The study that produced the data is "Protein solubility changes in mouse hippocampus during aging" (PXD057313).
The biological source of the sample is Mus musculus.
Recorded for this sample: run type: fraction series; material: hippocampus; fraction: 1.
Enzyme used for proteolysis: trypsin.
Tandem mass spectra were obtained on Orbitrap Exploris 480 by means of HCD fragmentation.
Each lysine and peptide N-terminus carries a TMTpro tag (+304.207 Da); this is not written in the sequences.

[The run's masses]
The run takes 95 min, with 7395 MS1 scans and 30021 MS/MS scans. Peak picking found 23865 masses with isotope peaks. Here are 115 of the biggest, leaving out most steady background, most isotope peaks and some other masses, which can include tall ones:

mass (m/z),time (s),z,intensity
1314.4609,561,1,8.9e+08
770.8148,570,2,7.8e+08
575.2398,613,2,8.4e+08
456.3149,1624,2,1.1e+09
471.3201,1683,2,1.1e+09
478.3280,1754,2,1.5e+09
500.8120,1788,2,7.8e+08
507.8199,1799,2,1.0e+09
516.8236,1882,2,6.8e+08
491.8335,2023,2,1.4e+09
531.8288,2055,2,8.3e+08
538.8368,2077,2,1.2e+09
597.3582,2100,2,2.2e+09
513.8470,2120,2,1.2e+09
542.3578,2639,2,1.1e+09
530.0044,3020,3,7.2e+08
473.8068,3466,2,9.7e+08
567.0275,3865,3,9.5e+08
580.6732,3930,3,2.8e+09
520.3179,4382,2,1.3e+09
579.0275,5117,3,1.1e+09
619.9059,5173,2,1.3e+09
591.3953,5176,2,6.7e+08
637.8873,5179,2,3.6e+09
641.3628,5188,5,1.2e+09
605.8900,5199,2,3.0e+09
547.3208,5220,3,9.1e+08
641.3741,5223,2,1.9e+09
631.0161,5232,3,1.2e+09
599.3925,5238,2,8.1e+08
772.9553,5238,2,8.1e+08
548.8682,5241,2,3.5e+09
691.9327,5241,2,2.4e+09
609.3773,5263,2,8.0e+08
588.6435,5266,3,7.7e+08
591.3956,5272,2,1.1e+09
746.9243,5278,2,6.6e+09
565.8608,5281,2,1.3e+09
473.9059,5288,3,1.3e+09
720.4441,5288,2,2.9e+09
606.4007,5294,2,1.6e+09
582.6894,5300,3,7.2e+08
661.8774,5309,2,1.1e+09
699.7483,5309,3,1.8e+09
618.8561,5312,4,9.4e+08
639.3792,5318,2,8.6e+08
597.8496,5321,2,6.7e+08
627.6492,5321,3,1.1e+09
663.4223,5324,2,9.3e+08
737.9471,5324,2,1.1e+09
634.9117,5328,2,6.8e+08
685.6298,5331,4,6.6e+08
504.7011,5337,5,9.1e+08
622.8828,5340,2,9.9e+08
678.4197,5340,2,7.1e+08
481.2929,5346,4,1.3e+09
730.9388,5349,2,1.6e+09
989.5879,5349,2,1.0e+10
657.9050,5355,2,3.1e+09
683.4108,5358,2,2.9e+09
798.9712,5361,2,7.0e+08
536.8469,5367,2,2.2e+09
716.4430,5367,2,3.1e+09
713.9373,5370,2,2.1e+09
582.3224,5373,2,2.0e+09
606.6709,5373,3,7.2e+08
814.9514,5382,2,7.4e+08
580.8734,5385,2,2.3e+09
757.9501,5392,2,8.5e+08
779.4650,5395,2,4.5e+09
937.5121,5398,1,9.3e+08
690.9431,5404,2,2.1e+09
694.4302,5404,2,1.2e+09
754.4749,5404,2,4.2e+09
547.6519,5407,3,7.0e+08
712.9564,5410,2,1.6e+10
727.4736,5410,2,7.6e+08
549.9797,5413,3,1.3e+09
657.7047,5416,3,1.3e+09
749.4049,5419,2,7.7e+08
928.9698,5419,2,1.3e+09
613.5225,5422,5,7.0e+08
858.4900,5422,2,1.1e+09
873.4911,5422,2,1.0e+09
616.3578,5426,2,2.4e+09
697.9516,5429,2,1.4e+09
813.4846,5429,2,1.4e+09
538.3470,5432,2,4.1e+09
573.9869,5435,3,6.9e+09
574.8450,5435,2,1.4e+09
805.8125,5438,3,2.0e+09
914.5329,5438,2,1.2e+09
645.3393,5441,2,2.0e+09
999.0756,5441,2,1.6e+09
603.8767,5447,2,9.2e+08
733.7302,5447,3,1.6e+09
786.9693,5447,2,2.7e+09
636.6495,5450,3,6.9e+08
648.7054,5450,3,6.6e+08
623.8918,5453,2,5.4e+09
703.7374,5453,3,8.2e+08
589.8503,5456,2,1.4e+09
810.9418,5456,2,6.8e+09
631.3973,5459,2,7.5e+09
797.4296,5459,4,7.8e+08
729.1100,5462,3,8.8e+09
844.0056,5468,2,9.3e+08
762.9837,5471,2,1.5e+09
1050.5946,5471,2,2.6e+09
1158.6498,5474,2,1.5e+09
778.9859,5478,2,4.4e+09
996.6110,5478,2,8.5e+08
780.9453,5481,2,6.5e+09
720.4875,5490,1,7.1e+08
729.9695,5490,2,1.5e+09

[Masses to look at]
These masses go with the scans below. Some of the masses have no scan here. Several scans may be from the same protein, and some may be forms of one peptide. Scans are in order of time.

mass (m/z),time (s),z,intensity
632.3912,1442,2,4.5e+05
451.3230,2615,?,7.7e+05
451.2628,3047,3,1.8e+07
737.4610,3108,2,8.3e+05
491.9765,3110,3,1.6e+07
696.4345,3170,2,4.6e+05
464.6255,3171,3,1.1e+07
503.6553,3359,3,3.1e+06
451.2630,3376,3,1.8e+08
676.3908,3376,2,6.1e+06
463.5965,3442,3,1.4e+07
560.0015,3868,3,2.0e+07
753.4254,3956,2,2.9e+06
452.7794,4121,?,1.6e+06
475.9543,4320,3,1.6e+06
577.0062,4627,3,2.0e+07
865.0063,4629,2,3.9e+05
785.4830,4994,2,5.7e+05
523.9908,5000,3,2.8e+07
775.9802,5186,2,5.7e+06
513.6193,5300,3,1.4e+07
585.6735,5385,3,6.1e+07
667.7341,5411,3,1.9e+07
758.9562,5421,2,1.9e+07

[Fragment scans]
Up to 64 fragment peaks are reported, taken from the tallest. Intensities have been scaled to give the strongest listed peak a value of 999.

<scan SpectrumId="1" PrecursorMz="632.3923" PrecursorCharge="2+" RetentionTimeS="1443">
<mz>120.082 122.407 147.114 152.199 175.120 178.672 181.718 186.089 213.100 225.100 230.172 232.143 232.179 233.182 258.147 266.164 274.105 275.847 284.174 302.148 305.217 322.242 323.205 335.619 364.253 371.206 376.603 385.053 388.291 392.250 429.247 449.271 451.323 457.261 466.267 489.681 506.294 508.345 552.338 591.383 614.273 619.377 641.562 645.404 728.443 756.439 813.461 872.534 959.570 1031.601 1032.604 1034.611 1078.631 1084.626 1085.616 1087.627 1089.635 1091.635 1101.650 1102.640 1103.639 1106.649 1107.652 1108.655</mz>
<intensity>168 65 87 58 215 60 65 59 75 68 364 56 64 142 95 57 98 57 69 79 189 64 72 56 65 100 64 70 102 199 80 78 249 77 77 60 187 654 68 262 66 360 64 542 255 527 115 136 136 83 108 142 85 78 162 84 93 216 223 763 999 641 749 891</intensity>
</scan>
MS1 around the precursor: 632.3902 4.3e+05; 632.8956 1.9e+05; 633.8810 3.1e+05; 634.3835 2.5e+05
Assigned peaks: 451.323 (y1 +K); 508.345 (y2 +G); 645.404 (y3 +H); 872.534 (y6 +GGL); 392.250 (b1 +S); 449.271 (b2 +G); 506.294 (b3 +G); 619.377 (b4 +L); 756.439 (b5 +H); 813.461 (b6 +G); 364.253 (a1); 591.383 (a4); 728.443 (a5); 305.217 (cleaved tag)
Leading candidate: SGGLHGK (0.99)

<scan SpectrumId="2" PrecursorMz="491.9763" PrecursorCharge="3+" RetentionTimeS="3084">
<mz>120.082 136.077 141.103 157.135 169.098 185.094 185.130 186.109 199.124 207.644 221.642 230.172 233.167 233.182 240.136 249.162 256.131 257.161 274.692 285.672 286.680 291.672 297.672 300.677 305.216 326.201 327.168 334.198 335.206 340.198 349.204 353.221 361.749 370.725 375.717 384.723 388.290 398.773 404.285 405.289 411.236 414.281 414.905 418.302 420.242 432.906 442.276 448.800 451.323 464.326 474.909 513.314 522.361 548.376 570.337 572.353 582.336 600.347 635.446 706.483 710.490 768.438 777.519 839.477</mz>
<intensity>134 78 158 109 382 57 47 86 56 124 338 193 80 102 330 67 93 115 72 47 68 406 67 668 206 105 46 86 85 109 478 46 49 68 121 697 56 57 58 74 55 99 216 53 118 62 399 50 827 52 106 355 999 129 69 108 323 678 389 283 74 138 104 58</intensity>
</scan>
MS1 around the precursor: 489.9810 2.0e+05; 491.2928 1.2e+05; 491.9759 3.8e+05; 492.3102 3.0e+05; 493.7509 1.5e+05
Assigned peaks: 451.323 (y1 +K); 522.361 (y2 +A); 635.446 (y3 +L); 706.483 (y4 +A); 777.519 (y5 +A); 442.276 (b1 +H); 221.642 (b1²⁺); 513.314 (b2 +A); 257.161 (b2²⁺); 600.347 (b3 +S); 300.677 (b3²⁺); 349.204 (b4²⁺ +P); 768.438 (b5 +A); 384.723 (b5²⁺); 839.477 (b6 +A); 420.242 (b6²⁺); 582.336 (b3-H2O); 291.672 (b3-H2O²⁺); 340.198 (b4-H2O²⁺); 375.717 (b5-H2O²⁺); 411.236 (b6-H2O²⁺); 414.281 (a1); 572.353 (a3); 141.103 (internal PA-CO); 157.135 (internal AL-CO); 169.098 (internal PA); 185.094 (internal SP); 185.130 (internal AL); 240.136 (internal PAA); 256.131 (internal ASP); 327.168 (internal ASPA); 353.221 (internal PAAL); 305.216 (cleaved tag)
Leading candidate: HASPAALAK (0.99)

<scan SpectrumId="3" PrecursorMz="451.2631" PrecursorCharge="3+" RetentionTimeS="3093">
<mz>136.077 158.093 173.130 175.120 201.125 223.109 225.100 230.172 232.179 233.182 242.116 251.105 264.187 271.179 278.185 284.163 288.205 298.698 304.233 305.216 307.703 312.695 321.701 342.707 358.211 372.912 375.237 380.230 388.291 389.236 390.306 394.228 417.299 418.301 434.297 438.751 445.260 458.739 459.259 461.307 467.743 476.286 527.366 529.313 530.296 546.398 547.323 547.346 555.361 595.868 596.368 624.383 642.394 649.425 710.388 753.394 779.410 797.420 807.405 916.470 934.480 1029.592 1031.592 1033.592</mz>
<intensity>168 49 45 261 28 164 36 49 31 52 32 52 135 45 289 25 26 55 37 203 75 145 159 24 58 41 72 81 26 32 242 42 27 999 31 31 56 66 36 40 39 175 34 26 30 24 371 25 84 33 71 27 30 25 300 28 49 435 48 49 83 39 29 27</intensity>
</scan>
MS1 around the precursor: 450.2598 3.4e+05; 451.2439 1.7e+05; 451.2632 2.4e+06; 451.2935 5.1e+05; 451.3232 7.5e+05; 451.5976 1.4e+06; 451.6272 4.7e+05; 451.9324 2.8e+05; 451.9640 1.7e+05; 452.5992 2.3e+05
Assigned peaks: 175.120 (y1 +R); 288.205 (y2 +I); 375.237 (y3 +S); 476.286 (y4 +T); 547.323 (y5 +A); 710.388 (y6 +Y); 797.420 (y7 +S); 934.480 (y8 +H); 467.743 (y8²⁺); 418.301 (b1 +L); 555.361 (b2 +H); 278.185 (b2²⁺); 642.394 (b3 +S); 321.701 (b3²⁺); 438.751 (b5²⁺ +YA); 158.093 (y1-NH3); 271.179 (y2-NH3); 358.211 (y3-NH3); 459.259 (y4-NH3); 529.313 (y5-H2O); 530.296 (y5-NH3); 779.410 (y7-H2O); 916.470 (y8-H2O); 458.739 (y8-H2O²⁺); 624.383 (b3-H2O); 312.695 (b3-H2O²⁺); 394.228 (b4-H2O²⁺); 390.306 (a1); 527.366 (a2); 445.260 (precursor-H2O³⁺); 173.130 (internal SI-CO); 201.125 (internal SI); 223.109 (internal SY-CO); 225.100 (internal HS); 251.105 (internal SY); 136.077 (imm. Y); 305.216 (cleaved tag)
Leading candidate: LHSYATSIR (0.99)

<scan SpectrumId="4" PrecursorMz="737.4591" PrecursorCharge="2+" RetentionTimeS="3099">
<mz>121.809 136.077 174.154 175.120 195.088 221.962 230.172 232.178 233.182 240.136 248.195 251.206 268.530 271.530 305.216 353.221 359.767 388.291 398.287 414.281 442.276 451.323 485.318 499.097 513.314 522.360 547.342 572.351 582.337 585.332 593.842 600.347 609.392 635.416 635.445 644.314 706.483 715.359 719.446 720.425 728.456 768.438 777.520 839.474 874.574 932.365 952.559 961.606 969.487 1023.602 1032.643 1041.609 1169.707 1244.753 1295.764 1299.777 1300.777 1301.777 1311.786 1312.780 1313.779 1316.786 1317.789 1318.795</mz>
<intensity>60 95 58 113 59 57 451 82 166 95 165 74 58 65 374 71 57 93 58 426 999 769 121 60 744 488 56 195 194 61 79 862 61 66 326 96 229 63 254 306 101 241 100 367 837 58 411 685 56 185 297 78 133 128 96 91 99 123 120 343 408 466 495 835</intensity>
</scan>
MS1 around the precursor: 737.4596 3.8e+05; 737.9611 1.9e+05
Same neutral mass as scan 2, at another charge and at about the same time. Recurring here: scan 2's b3, b5, b6, y1, y2, y3, y4 and y5.
Assigned peaks: 451.323 (y1 +K); 522.360 (y2 +A); 635.445 (y3 +L); 706.483 (y4 +A); 777.520 (y5 +A); 874.574 (y6 +P); 961.606 (y7 +S); 1032.643 (y8 +A); 442.276 (b1 +H); 513.314 (b2 +A); 600.347 (b3 +S); 768.438 (b5 +PA); 839.474 (b6 +A); 952.559 (b7 +L); 1023.602 (b8 +A); 582.337 (b3-H2O); 414.281 (a1); 485.318 (a2); 572.351 (a3); 728.456 (precursor-H2O²⁺); 240.136 (internal PAA); 353.221 (internal PAAL); 305.216 (cleaved tag)
Leading candidate: HASPAALAK (0.99)

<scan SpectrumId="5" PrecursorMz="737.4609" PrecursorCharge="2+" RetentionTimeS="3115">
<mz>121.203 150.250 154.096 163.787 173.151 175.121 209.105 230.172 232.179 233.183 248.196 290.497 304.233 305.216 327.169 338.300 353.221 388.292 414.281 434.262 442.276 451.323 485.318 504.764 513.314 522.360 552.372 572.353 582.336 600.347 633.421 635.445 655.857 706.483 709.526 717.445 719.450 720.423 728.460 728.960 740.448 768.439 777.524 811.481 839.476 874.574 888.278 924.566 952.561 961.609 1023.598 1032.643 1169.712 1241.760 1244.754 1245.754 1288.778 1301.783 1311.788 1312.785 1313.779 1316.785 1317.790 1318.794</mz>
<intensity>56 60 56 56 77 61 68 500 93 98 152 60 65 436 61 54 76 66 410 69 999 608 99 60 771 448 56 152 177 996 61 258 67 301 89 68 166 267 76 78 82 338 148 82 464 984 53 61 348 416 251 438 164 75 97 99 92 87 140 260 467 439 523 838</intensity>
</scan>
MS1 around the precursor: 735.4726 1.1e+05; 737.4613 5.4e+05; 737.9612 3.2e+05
The same neutral mass as scan 2, at another charge. The peaks in common include scan 2's b3, b5, b6, y1, y2, y3, y4 and y5.
Assigned peaks: 451.323 (y1 +K); 522.360 (y2 +A); 635.445 (y3 +L); 706.483 (y4 +A); 777.524 (y5 +A); 874.574 (y6 +P); 961.609 (y7 +S); 1032.643 (y8 +A); 442.276 (b1 +H); 513.314 (b2 +A); 600.347 (b3 +S); 768.439 (b5 +PA); 839.476 (b6 +A); 952.561 (b7 +L); 1023.598 (b8 +A); 582.336 (b3-H2O); 414.281 (a1); 485.318 (a2); 572.353 (a3); 740.448 (a5); 811.481 (a6); 924.566 (a7); 728.460 (precursor-H2O²⁺); 327.169 (internal ASPA); 353.221 (internal PAAL); 305.216 (cleaved tag); 728.960 (precursor-H2O²⁺+i)
Leading candidate: HASPAALAK (0.99)

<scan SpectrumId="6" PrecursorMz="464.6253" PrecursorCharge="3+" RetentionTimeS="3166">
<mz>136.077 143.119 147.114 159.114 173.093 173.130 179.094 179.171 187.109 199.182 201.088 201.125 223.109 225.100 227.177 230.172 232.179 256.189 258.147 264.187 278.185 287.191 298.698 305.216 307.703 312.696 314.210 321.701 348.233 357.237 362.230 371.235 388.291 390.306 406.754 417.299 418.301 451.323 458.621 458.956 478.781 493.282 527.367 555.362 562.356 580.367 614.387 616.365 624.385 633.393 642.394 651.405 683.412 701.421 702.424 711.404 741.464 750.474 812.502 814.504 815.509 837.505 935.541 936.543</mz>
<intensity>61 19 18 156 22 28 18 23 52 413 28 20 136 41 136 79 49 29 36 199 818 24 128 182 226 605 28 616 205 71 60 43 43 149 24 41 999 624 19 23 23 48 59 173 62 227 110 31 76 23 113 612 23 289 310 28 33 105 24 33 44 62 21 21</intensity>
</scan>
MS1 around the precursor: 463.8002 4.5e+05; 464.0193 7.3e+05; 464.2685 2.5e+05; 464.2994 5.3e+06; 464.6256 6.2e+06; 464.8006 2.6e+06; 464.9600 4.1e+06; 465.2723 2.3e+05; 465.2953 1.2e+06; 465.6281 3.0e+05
Assigned peaks: 451.323 (y1 +K); 580.367 (y2 +E); 651.405 (y3 +A); 750.474 (y4 +V); 837.505 (y5 +S); 418.301 (b1 +L); 555.362 (b2 +H); 278.185 (b2²⁺); 642.394 (b3 +S); 321.701 (b3²⁺); 741.464 (b4 +V); 371.235 (b4²⁺); 812.502 (b5 +A); 406.754 (b5²⁺); 562.356 (y2-H2O); 633.393 (y3-H2O); 478.781 (y6-H2O²⁺); 624.385 (b3-H2O); 312.696 (b3-H2O²⁺); 362.230 (b4-H2O²⁺); 390.306 (a1); 527.367 (a2); 458.621 (precursor-H2O³⁺); 159.114 (internal SV-CO); 173.093 (internal AE-CO); 187.109 (internal SV); 201.088 (internal AE); 225.100 (internal HS); 258.147 (internal SVA); 305.216 (cleaved tag); 458.956 (precursor-H2O³⁺+i)
Leading candidate: LHSVAEK (0.99)

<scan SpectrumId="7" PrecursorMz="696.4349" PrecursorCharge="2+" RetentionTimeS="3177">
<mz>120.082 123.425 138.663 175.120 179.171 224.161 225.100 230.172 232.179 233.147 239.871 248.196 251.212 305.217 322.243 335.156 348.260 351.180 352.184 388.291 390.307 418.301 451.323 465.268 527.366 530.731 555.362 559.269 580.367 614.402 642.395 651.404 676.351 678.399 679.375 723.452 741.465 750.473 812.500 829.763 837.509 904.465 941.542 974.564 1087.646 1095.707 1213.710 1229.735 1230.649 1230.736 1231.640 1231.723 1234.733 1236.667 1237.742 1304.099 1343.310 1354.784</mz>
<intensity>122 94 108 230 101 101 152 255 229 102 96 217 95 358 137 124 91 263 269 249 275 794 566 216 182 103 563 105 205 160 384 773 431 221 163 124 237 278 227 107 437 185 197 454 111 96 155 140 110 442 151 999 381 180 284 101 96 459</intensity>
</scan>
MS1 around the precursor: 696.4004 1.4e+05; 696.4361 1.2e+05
Same neutral mass as scan 6, at another charge and at about the same time. Shared peaks include that scan's b3, b4, b5, y1, y2, y3, y4 and y5.
Assigned peaks: 451.323 (y1 +K); 580.367 (y2 +E); 651.404 (y3 +A); 750.473 (y4 +V); 837.509 (y5 +S); 974.564 (y6 +H); 418.301 (b1 +L); 555.362 (b2 +H); 642.395 (b3 +S); 741.465 (b4 +V); 812.500 (b5 +A); 941.542 (b6 +E); 723.452 (b4-H2O); 390.307 (a1); 527.366 (a2); 614.402 (a3); 225.100 (internal HS); 305.217 (cleaved tag)
Leading candidate: LHSVAEK (0.99)

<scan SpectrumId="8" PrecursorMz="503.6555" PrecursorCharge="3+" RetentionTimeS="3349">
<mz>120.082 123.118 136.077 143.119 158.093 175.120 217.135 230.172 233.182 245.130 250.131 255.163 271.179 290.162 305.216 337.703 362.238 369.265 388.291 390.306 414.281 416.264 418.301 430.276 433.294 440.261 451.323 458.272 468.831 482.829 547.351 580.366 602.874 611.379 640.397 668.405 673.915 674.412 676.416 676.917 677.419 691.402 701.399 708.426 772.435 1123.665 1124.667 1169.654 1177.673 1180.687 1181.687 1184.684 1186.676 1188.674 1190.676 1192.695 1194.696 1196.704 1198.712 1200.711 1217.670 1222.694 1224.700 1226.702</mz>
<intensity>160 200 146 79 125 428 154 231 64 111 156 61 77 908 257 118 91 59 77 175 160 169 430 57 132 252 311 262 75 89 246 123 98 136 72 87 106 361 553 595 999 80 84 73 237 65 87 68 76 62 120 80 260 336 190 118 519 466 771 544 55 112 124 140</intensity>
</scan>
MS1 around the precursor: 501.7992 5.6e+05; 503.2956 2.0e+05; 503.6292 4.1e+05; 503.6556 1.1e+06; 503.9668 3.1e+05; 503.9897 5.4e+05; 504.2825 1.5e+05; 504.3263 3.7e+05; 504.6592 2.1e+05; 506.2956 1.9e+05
Assigned peaks: 175.120 (y1 +R); 416.264 (y3 +QL); 701.399 (y6 +GVE); 772.435 (y7 +A); 369.265 (b1²⁺ +K); 433.294 (b3²⁺ +AG); 482.829 (b4²⁺ +V); 547.351 (b5²⁺ +E); 611.379 (b6²⁺ +Q); 158.093 (y1-NH3); 271.179 (y2-NH3); 305.216 (cleaved tag)
Leading candidate: KAGVEQLR (0.90)

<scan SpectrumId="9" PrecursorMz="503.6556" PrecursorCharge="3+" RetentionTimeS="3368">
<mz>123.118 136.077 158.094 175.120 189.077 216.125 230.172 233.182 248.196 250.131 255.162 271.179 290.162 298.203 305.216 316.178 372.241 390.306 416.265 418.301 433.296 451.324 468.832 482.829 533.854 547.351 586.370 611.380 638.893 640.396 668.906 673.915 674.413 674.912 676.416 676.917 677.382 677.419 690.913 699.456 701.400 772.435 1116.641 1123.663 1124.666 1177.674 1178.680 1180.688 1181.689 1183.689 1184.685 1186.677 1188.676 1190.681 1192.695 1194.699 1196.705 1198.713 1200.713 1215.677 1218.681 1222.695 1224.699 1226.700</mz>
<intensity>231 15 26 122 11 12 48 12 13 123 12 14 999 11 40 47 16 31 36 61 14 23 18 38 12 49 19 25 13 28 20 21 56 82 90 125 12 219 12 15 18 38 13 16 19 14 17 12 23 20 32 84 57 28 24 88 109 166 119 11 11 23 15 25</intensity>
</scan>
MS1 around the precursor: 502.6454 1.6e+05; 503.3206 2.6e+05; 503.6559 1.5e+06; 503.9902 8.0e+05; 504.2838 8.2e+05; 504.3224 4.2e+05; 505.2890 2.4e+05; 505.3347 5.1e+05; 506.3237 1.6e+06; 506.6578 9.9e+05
Same precursor as scan 8 and at about the same time. Recurring here: that scan's b3²⁺, b4²⁺, b5²⁺, b6²⁺, y1, y3, y6 and y7.
Assigned peaks: 175.120 (y1 +R); 416.265 (y3 +QL); 701.400 (y6 +GVE); 772.435 (y7 +A); 433.296 (b3²⁺ +KAG); 482.829 (b4²⁺ +V); 547.351 (b5²⁺ +E); 611.380 (b6²⁺ +Q); 158.094 (y1-NH3); 271.179 (y2-NH3); 305.216 (cleaved tag)
Leading candidate: KAGVEQLR (0.90)

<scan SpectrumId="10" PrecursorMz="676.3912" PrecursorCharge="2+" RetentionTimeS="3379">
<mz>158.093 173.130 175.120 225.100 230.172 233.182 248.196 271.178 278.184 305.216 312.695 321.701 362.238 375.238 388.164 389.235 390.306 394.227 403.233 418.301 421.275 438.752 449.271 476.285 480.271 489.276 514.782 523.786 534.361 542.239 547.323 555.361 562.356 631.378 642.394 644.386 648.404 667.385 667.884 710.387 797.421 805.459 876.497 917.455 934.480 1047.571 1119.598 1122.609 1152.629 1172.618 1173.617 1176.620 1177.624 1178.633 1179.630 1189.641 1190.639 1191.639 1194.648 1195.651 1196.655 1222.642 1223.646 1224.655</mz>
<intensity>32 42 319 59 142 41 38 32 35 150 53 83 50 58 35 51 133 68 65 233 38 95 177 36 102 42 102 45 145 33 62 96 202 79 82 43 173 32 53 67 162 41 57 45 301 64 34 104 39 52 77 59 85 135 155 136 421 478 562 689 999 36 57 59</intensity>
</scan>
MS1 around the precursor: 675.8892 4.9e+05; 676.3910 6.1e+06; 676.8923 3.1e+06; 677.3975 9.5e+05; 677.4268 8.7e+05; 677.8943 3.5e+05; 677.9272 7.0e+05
The same neutral mass as scan 3, in a different charge state, but 5 min later. The peaks in common include that scan's b5²⁺, y1, y3, y4, y5, y6, y7 and y8.
Assigned peaks: 175.120 (y1 +R); 375.238 (y3 +SI); 476.285 (y4 +T); 547.323 (y5 +A); 710.387 (y6 +Y); 797.421 (y7 +S); 934.480 (y8 +H); 418.301 (b1 +L); 555.361 (b2 +H); 642.394 (b3 +S); 805.459 (b4 +Y); 403.233 (b4²⁺); 876.497 (b5 +A); 438.752 (b5²⁺); 489.276 (b6²⁺ +T); 158.093 (y1-NH3); 271.178 (y2-NH3); 917.455 (y8-NH3); 394.227 (b4-H2O²⁺); 480.271 (b6-H2O²⁺); 523.786 (b7-H2O²⁺); 390.306 (a1); 667.385 (precursor-H2O²⁺); 667.884 (precursor-NH3²⁺); 388.164 (internal HSY); 305.216 (cleaved tag)
Leading candidate: LHSYATSIR (0.99)

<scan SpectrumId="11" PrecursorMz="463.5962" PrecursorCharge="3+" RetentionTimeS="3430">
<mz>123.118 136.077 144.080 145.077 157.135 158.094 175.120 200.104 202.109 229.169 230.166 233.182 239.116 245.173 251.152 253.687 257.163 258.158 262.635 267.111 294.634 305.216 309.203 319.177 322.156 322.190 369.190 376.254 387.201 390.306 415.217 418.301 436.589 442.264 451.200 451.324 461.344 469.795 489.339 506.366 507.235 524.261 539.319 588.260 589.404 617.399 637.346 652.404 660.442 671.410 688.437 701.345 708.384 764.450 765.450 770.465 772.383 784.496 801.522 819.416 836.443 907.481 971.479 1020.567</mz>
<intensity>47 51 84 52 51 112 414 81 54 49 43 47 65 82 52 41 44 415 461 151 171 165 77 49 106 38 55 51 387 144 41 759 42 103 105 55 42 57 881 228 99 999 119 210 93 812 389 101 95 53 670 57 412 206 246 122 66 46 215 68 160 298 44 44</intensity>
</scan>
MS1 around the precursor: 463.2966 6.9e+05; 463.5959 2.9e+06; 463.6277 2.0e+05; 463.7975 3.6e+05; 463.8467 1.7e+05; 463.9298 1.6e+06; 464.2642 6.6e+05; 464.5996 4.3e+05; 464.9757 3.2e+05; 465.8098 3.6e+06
Assigned peaks: 175.120 (y1 +R); 322.156 (y2 +M[Oxidation]); 451.200 (y3 +E); 588.260 (y4 +H); 294.634 (y4²⁺); 701.345 (y5 +L); 772.383 (y6 +A); 971.479 (y8 +AQ); 418.301 (b1 +L); 489.339 (b2 +A); 617.399 (b3 +Q); 688.437 (b4 +A); 801.522 (b5 +L); 469.795 (b6²⁺ +H); 158.094 (y1-NH3); 258.158 (y2-CH4SO); 387.201 (y3-CH4SO); 524.261 (y4-CH4SO); 262.635 (y4-CH4SO²⁺); 637.346 (y5-CH4SO); 708.384 (y6-CH4SO); 836.443 (y7-CH4SO); 907.481 (y8-CH4SO); 671.410 (b4-NH3); 784.496 (b5-NH3); 390.306 (a1); 461.344 (a2); 589.404 (a3); 660.442 (a4); 442.264 (precursor-CH4SO³⁺); 200.104 (internal AQ); 239.116 (internal HE-CO); 251.152 (internal LH); 267.111 (internal HE); 322.190 (internal ALH); 305.216 (cleaved tag)
Leading candidate: LAQALHEM[Oxidation]R (0.99)

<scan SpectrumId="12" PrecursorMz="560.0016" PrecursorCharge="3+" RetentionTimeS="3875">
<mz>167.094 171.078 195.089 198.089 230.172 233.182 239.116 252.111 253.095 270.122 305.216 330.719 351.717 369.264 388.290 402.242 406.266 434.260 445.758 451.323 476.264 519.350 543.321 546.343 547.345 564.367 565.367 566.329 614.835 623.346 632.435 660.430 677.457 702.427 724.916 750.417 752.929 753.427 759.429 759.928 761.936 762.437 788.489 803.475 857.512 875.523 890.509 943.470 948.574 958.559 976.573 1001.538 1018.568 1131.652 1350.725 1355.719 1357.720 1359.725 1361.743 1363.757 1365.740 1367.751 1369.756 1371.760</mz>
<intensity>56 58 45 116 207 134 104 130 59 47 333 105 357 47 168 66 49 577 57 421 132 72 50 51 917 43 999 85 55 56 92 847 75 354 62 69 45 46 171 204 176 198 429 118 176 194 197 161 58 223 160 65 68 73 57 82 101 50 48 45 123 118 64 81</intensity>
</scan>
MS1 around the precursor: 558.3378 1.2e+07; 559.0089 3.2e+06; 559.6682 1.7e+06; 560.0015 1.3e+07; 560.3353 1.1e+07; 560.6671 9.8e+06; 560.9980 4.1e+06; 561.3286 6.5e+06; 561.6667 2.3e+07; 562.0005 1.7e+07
Assigned peaks: 451.323 (y1 +K); 565.367 (y2 +N); 702.427 (y3 +H); 351.717 (y3²⁺); 803.475 (y4 +T); 402.242 (y4²⁺); 890.509 (y5 +S); 445.758 (y5²⁺); 1018.568 (y6 +Q); 1131.652 (y7 +L); 566.329 (y7²⁺); 434.260 (b1 +E); 547.345 (b2 +L); 660.430 (b3 +L); 788.489 (b4 +Q); 875.523 (b5 +S); 976.573 (b6 +T); 1001.538 (y6-NH3); 857.512 (b5-H2O); 958.559 (b6-H2O); 406.266 (a1); 519.350 (a2); 632.435 (a3); 948.574 (a6); 239.116 (internal TH); 252.111 (internal HN); 305.216 (cleaved tag)
Leading candidate: ELLQSTHNK (0.99)

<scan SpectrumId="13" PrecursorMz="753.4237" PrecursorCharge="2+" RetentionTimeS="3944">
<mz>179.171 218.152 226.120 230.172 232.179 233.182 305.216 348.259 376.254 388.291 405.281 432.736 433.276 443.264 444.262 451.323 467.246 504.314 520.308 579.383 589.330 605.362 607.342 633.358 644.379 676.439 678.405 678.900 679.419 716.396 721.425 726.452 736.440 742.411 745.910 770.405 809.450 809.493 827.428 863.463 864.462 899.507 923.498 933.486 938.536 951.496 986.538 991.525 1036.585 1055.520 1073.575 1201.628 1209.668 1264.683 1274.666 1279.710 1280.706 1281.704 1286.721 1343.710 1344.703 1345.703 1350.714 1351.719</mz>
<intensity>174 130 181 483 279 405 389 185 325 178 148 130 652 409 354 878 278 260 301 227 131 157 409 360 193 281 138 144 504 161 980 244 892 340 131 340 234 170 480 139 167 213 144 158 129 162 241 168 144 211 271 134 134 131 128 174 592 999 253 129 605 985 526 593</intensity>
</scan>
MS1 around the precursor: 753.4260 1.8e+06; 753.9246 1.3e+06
Assigned peaks: 451.323 (y1 +K); 579.383 (y2 +Q); 726.452 (y3 +F); 376.254 (b1 +A); 504.314 (b2 +Q); 633.358 (b3 +E); 1055.520 (b6 +M[Oxidation]FQ); 809.493 (y4-CH4SO); 938.536 (y5-CH4SO); 716.396 (b4-CH4SO); 863.463 (b5-CH4SO); 991.525 (b6-CH4SO); 348.259 (a1); 605.362 (a3); 721.425 (precursor-CH4SO²⁺); 305.216 (cleaved tag)
Leading candidate: AQEM[Oxidation]FQK (0.90)

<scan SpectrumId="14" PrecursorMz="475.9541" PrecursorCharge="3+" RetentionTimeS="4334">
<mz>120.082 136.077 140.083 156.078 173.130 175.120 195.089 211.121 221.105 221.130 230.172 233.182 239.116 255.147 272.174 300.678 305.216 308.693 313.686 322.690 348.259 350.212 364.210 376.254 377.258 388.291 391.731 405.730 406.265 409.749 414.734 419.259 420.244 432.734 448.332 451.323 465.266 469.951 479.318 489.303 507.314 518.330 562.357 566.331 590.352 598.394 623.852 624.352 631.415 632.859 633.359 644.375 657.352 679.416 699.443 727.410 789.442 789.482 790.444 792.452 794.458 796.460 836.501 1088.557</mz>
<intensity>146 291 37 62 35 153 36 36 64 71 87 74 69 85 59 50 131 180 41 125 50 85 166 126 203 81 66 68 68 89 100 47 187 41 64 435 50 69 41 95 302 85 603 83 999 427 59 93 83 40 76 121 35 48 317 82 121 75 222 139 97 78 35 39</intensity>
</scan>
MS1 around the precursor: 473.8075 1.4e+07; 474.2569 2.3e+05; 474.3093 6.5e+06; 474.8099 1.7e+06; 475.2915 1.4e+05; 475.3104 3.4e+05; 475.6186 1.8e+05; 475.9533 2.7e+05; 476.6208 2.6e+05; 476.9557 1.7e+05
Assigned peaks: 451.323 (y1 +K); 598.394 (y2 +F); 699.443 (y3 +T); 836.501 (y4 +H); 420.244 (b1 +D); 590.352 (b3 +GL); 727.410 (b4 +H); 364.210 (b4²⁺); 414.734 (b5²⁺ +T); 409.749 (y4-H2O²⁺); 405.730 (b5-H2O²⁺); 562.357 (a3); 469.951 (precursor-H2O³⁺); 211.121 (internal HT-CO); 221.105 (internal HT-H2O); 239.116 (internal HT); 120.082 (imm. F); 305.216 (cleaved tag)
Leading candidate: DGLHTFK (0.98)

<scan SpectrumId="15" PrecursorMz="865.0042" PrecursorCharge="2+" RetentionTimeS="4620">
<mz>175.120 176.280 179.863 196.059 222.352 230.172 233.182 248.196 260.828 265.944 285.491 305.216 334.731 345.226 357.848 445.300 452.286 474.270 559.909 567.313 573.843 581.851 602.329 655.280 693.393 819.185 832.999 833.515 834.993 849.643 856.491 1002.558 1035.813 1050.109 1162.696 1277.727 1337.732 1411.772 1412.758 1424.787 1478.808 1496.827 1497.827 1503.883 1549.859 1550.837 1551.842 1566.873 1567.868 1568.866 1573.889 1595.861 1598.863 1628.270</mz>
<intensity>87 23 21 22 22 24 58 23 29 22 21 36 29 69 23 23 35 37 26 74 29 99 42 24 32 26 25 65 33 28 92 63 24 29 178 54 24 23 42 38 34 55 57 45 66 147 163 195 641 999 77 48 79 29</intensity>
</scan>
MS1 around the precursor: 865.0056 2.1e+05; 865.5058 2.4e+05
Assigned peaks: 175.120 (y1 +R); 345.226 (y3 +LG); 474.270 (y4 +E); 602.329 (y5 +Q); 1162.696 (y7 +QK); 581.851 (y7²⁺); 1277.727 (y8 +D); 452.286 (b1 +F); 567.313 (b2 +D); 856.491 (precursor-NH3²⁺); 305.216 (cleaved tag)
Leading candidate: FDQKQELGR (0.99)

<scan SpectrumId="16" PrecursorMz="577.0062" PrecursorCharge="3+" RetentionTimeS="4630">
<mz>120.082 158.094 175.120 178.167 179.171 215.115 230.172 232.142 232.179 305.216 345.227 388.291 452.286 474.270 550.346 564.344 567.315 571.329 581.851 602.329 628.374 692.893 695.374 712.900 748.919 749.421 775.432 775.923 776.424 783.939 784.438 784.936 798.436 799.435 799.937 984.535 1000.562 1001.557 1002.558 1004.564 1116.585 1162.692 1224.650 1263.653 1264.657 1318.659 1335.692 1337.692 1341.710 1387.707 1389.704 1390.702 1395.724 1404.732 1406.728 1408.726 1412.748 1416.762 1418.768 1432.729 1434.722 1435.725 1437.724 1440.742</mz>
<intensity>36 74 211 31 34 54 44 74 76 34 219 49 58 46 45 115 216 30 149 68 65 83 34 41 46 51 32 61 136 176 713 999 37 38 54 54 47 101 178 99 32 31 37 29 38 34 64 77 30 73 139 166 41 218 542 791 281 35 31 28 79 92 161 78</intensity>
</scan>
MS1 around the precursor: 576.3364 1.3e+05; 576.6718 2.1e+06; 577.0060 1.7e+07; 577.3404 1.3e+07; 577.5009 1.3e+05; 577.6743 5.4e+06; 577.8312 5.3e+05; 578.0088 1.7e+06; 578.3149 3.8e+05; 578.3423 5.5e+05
Same neutral mass as scan 15, in a different charge state and at about the same time. Recurring here: that scan's b1, b2, y1, y3, y4, y5, y7 and y7²⁺.
Assigned peaks: 175.120 (y1 +R); 232.142 (y2 +G); 345.227 (y3 +L); 474.270 (y4 +E); 602.329 (y5 +Q); 1162.692 (y7 +QK); 581.851 (y7²⁺); 452.286 (b1 +F); 567.315 (b2 +D); 695.374 (b3 +Q); 564.344 (b4²⁺ +K); 628.374 (b5²⁺ +Q); 692.893 (b6²⁺ +E); 158.094 (y1-NH3); 215.115 (y2-NH3); 571.329 (precursor-NH3³⁺); 120.082 (imm. F); 305.216 (cleaved tag)
Leading candidate: FDQKQELGR (0.99)

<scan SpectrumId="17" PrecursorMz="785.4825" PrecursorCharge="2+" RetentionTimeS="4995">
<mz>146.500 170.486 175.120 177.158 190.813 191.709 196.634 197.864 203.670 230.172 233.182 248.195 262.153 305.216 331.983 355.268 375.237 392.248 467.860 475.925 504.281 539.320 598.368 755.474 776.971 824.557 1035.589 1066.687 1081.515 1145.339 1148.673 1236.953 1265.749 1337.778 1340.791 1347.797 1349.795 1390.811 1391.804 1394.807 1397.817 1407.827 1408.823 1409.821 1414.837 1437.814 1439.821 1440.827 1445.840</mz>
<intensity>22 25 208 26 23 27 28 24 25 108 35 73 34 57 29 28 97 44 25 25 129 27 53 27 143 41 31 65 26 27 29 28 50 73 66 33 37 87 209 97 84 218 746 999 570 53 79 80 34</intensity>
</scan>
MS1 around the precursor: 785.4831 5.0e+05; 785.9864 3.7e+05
Assigned peaks: 175.120 (y1 +R); 262.153 (y2 +S); 375.237 (y3 +L); 504.281 (y4 +E); 392.248 (b1 +S); 824.557 (b2 +K); 1066.687 (b4 +LE); 598.368 (b5²⁺ +E); 776.971 (precursor-NH3²⁺); 305.216 (cleaved tag)
Leading candidate: SKLEELSR (0.98)

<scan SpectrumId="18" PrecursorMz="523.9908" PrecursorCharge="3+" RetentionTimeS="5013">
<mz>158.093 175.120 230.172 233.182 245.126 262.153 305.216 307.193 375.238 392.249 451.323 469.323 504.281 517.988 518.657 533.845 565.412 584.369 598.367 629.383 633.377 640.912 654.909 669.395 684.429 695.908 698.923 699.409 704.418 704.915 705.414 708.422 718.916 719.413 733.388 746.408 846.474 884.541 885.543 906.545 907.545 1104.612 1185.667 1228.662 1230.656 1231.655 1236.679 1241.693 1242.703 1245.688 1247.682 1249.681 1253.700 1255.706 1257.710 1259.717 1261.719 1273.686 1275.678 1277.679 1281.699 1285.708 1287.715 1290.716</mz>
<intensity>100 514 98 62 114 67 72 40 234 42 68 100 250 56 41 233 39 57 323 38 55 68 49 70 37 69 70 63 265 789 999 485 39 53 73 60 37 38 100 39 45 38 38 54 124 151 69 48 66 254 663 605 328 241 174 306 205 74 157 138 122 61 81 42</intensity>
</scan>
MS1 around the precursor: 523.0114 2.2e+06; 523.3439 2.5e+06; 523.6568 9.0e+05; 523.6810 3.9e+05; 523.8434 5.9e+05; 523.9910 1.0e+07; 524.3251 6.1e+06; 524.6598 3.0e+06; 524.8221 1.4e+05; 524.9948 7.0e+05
The same neutral mass as scan 17, in a different charge state and at about the same time. Shared peaks include that scan's b1, b5²⁺, y1, y2, y3 and y4.
Assigned peaks: 175.120 (y1 +R); 262.153 (y2 +S); 375.238 (y3 +L); 504.281 (y4 +E); 746.408 (y6 +LE); 392.249 (b1 +S); 469.323 (b3²⁺ +KL); 533.845 (b4²⁺ +E); 598.367 (b5²⁺ +E); 654.909 (b6²⁺ +L); 158.093 (y1-NH3); 245.126 (y2-NH3); 517.988 (precursor-H2O³⁺); 305.216 (cleaved tag)
Leading candidate: SKLEELSR (0.99)

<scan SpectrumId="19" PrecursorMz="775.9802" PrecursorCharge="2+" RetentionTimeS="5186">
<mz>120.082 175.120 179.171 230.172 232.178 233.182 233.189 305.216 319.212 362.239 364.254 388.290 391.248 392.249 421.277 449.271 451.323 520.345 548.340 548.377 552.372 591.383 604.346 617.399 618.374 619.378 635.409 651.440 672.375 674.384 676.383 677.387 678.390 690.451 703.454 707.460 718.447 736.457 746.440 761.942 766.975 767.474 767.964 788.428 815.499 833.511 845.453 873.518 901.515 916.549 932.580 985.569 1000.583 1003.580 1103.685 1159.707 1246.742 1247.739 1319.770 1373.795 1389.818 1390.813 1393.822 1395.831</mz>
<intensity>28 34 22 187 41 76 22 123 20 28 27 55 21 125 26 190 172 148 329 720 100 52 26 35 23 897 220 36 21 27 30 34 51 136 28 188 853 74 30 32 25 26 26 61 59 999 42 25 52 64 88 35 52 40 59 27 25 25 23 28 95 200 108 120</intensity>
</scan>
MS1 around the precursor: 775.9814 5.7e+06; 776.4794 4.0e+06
Assigned peaks: 451.323 (y1 +K); 548.377 (y2 +P); 635.409 (y3 +S); 736.457 (y4 +T); 833.511 (y5 +P); 932.580 (y6 +V); 1159.707 (y9 +GVA); 392.249 (b1 +S); 449.271 (b2 +G); 548.340 (b3 +V); 619.378 (b4 +A); 718.447 (b5 +V); 815.499 (b6 +P); 916.549 (b7 +T); 1003.580 (b8 +S); 617.399 (y3-H2O); 985.569 (b8-H2O); 364.254 (a1); 421.277 (a2); 520.345 (a3); 591.383 (a4); 690.451 (a5); 766.975 (precursor-H2O²⁺); 305.216 (cleaved tag); 767.474 (precursor-H2O²⁺+i)
Leading candidate: SGVAVPTSPK (0.99)

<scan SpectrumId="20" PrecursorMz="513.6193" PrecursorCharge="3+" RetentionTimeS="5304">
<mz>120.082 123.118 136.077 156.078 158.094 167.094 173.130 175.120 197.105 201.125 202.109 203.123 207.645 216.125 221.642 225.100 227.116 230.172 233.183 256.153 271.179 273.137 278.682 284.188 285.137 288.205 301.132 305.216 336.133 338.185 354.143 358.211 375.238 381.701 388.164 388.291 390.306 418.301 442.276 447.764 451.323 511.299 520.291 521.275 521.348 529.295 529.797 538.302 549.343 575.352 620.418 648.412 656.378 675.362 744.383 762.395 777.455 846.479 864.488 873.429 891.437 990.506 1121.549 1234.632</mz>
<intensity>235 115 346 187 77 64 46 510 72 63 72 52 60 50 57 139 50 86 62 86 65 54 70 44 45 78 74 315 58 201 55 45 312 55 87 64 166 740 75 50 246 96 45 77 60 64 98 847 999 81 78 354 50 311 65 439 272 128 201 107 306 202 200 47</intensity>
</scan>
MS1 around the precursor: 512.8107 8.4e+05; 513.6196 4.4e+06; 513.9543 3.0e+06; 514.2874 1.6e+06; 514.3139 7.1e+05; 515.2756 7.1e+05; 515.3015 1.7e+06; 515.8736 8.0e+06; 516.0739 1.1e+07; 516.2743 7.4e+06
Assigned peaks: 175.120 (y1 +R); 288.205 (y2 +L); 375.238 (y3 +S); 538.302 (y4 +Y); 675.362 (y5 +H); 338.185 (y5²⁺); 762.395 (y6 +S); 381.701 (y6²⁺); 891.437 (y7 +E); 990.506 (y8 +V); 1121.549 (y9 +M); 418.301 (b1 +L); 549.343 (b2 +M); 648.412 (b3 +V); 777.455 (b4 +E); 864.488 (b5 +S); 158.094 (y1-NH3); 271.179 (y2-NH3); 358.211 (y3-NH3); 520.291 (y4-H2O); 521.275 (y4-NH3); 744.383 (y6-H2O); 873.429 (y7-H2O); 846.479 (b5-H2O); 390.306 (a1); 521.348 (a2); 620.418 (a3); 173.130 (internal SL-CO); 197.105 (internal SH-CO); 201.125 (internal SL); 225.100 (internal SH); 273.137 (internal HY-CO); 301.132 (internal HY); 336.133 (internal ESH-H2O); 354.143 (internal ESH); 388.164 (internal SHY); 136.077 (imm. Y); 305.216 (cleaved tag)
Leading candidate: LMVESHYSLR (0.99)

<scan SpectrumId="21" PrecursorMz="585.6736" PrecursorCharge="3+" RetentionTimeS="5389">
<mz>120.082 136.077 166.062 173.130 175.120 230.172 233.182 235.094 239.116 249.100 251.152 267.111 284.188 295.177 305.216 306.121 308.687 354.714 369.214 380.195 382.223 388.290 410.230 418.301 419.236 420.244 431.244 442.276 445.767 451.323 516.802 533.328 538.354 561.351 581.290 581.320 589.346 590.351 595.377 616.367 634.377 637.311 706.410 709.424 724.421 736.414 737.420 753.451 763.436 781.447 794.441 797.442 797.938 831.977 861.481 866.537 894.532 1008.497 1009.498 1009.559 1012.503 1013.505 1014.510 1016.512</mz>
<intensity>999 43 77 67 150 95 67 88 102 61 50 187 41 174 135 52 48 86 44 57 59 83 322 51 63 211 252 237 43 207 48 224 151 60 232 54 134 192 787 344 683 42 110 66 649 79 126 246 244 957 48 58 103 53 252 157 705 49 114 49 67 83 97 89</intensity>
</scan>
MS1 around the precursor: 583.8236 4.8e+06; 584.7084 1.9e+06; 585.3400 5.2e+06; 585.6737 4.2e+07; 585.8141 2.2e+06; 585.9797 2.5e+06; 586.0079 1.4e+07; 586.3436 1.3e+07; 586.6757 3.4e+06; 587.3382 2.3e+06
Assigned peaks: 451.323 (y1 +K); 538.354 (y2 +S); 595.377 (y3 +G); 724.421 (y4 +E); 861.481 (y5 +H); 431.244 (y5²⁺); 420.244 (b1 +D); 533.328 (b2 +L); 634.377 (b3 +T); 781.447 (b4 +F); 894.532 (b5 +L); 706.410 (y4-H2O); 616.367 (b3-H2O); 763.436 (b4-H2O); 753.451 (a4); 866.537 (a5); 239.116 (internal HE-CO); 249.100 (internal HE-H2O); 251.152 (internal LH); 267.111 (internal HE); 380.195 (internal LHE); 120.082 (imm. F); 305.216 (cleaved tag)
Leading candidate: DLTFLHEGSK (0.99)

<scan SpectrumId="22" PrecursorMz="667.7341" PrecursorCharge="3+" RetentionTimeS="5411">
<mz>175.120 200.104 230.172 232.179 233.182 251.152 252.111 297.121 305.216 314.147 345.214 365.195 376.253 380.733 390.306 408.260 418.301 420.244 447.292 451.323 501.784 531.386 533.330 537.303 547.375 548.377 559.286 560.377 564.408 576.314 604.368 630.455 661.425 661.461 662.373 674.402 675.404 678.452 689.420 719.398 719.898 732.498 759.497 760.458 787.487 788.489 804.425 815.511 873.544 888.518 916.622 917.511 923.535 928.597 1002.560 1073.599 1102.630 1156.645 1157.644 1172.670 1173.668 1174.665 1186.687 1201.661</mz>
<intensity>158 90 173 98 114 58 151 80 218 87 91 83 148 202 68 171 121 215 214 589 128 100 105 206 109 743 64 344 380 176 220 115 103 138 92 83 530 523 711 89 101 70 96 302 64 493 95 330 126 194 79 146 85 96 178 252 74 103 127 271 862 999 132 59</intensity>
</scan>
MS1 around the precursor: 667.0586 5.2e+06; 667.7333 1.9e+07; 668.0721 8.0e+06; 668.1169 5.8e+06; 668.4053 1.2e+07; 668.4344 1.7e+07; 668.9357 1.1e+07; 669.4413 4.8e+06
Assigned peaks: 451.323 (y1 +K); 564.408 (y2 +I); 678.452 (y3 +N); 815.511 (y4 +H); 408.260 (y4²⁺); 928.597 (y5 +L); 376.253 (b1 +A); 447.292 (b2 +A); 560.377 (b3 +L); 689.420 (b4 +E); 760.458 (b5 +A); 888.518 (b6 +Q); 1002.560 (b7 +N); 1073.599 (b8 +A); 1186.687 (b9 +L); 662.373 (b10²⁺ +H); 719.398 (b11²⁺ +N); 661.425 (y3-NH3); 314.147 (internal AQN); 365.195 (internal LHN); 305.216 (cleaved tag); 719.898 (b11²⁺+i)
Leading candidate: AALEAQNALHNIK (0.99)

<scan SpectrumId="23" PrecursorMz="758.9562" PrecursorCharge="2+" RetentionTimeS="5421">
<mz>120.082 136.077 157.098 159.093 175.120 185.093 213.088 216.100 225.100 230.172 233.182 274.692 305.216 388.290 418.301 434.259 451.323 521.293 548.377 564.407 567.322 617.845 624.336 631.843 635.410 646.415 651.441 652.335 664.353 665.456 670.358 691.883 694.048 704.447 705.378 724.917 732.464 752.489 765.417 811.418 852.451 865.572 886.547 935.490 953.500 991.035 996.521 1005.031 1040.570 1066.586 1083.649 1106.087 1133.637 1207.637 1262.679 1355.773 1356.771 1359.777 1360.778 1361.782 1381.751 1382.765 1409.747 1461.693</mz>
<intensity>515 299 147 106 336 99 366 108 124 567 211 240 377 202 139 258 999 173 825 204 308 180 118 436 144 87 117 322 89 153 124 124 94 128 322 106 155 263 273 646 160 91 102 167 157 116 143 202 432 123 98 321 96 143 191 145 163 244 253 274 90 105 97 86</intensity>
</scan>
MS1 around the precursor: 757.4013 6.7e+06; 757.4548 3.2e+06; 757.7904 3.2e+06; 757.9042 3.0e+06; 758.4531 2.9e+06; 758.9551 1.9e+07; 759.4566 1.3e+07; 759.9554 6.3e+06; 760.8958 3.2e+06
Assigned peaks: 451.323 (y1 +K); 564.407 (y2 +I); 665.456 (y3 +T); 752.489 (y4 +S); 865.572 (y5 +I); 1083.649 (y7 +SM); 434.259 (b1 +E); 521.293 (b2 +S); 652.335 (b3 +M); 765.417 (b4 +I); 852.451 (b5 +S); 953.500 (b6 +T); 1066.586 (b7 +I); 935.490 (b6-H2O); 624.336 (a3); 305.216 (cleaved tag)
Leading candidate: ESMISTIK (0.99)

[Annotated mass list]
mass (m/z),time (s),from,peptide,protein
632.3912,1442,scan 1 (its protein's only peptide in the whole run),SGGLHGK,Sbf1 (rests on one peptide)
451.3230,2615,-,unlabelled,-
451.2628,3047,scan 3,LHSYATSIR,Idh3g
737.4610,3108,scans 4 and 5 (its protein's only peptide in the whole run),HASPAALAK,Cpne4 (rests on one peptide)
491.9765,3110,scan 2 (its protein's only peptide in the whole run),HASPAALAK,Cpne4 (rests on one peptide)
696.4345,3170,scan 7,LHSVAEK,Rapgefl1
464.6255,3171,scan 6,LHSVAEK,Rapgefl1
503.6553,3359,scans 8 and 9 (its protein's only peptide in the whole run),KAGVEQLR,Ptpmt1 (rests on one peptide)
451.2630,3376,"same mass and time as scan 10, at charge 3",LHSYATSIR,Idh3g
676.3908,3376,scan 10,LHSYATSIR,Idh3g
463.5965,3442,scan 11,LAQALHEM[Oxidation]R,Lmnb1
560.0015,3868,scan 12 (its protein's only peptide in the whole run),ELLQSTHNK,Dap3 (rests on one peptide)
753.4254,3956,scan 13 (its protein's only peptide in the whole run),AQEM[Oxidation]FQK,Cacna1a (rests on one peptide)
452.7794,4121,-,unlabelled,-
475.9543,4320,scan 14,DGLHTFK,Plekha6
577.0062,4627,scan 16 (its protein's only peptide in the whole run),FDQKQELGR,Matr3 (rests on one peptide)
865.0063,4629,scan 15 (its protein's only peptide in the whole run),FDQKQELGR,Matr3 (rests on one peptide)
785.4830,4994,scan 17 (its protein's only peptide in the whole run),SKLEELSR,Rasgrf1 (or a close relative) (rests on one peptide)
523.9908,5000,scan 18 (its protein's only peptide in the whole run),SKLEELSR,Rasgrf1 (or a close relative) (rests on one peptide)
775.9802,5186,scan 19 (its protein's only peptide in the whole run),SGVAVPTSPK,Pdcd4 (rests on one peptide)
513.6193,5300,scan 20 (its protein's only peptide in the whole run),LMVESHYSLR,Galk1 (rests on one peptide)
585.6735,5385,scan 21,DLTFLHEGSK,Rapgefl1
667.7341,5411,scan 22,AALEAQNALHNIK,Celf2
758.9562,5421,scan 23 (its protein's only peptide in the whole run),ESMISTIK,Fsd1l (rests on one peptide)

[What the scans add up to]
- Scans 6, 7 and 21: 2 peptides of Rap guanine nucleotide exchange factor-like 1 (Rapgefl1, Q68EF8). These scans cover residues 582-591 and 603-609 of its 662 residues.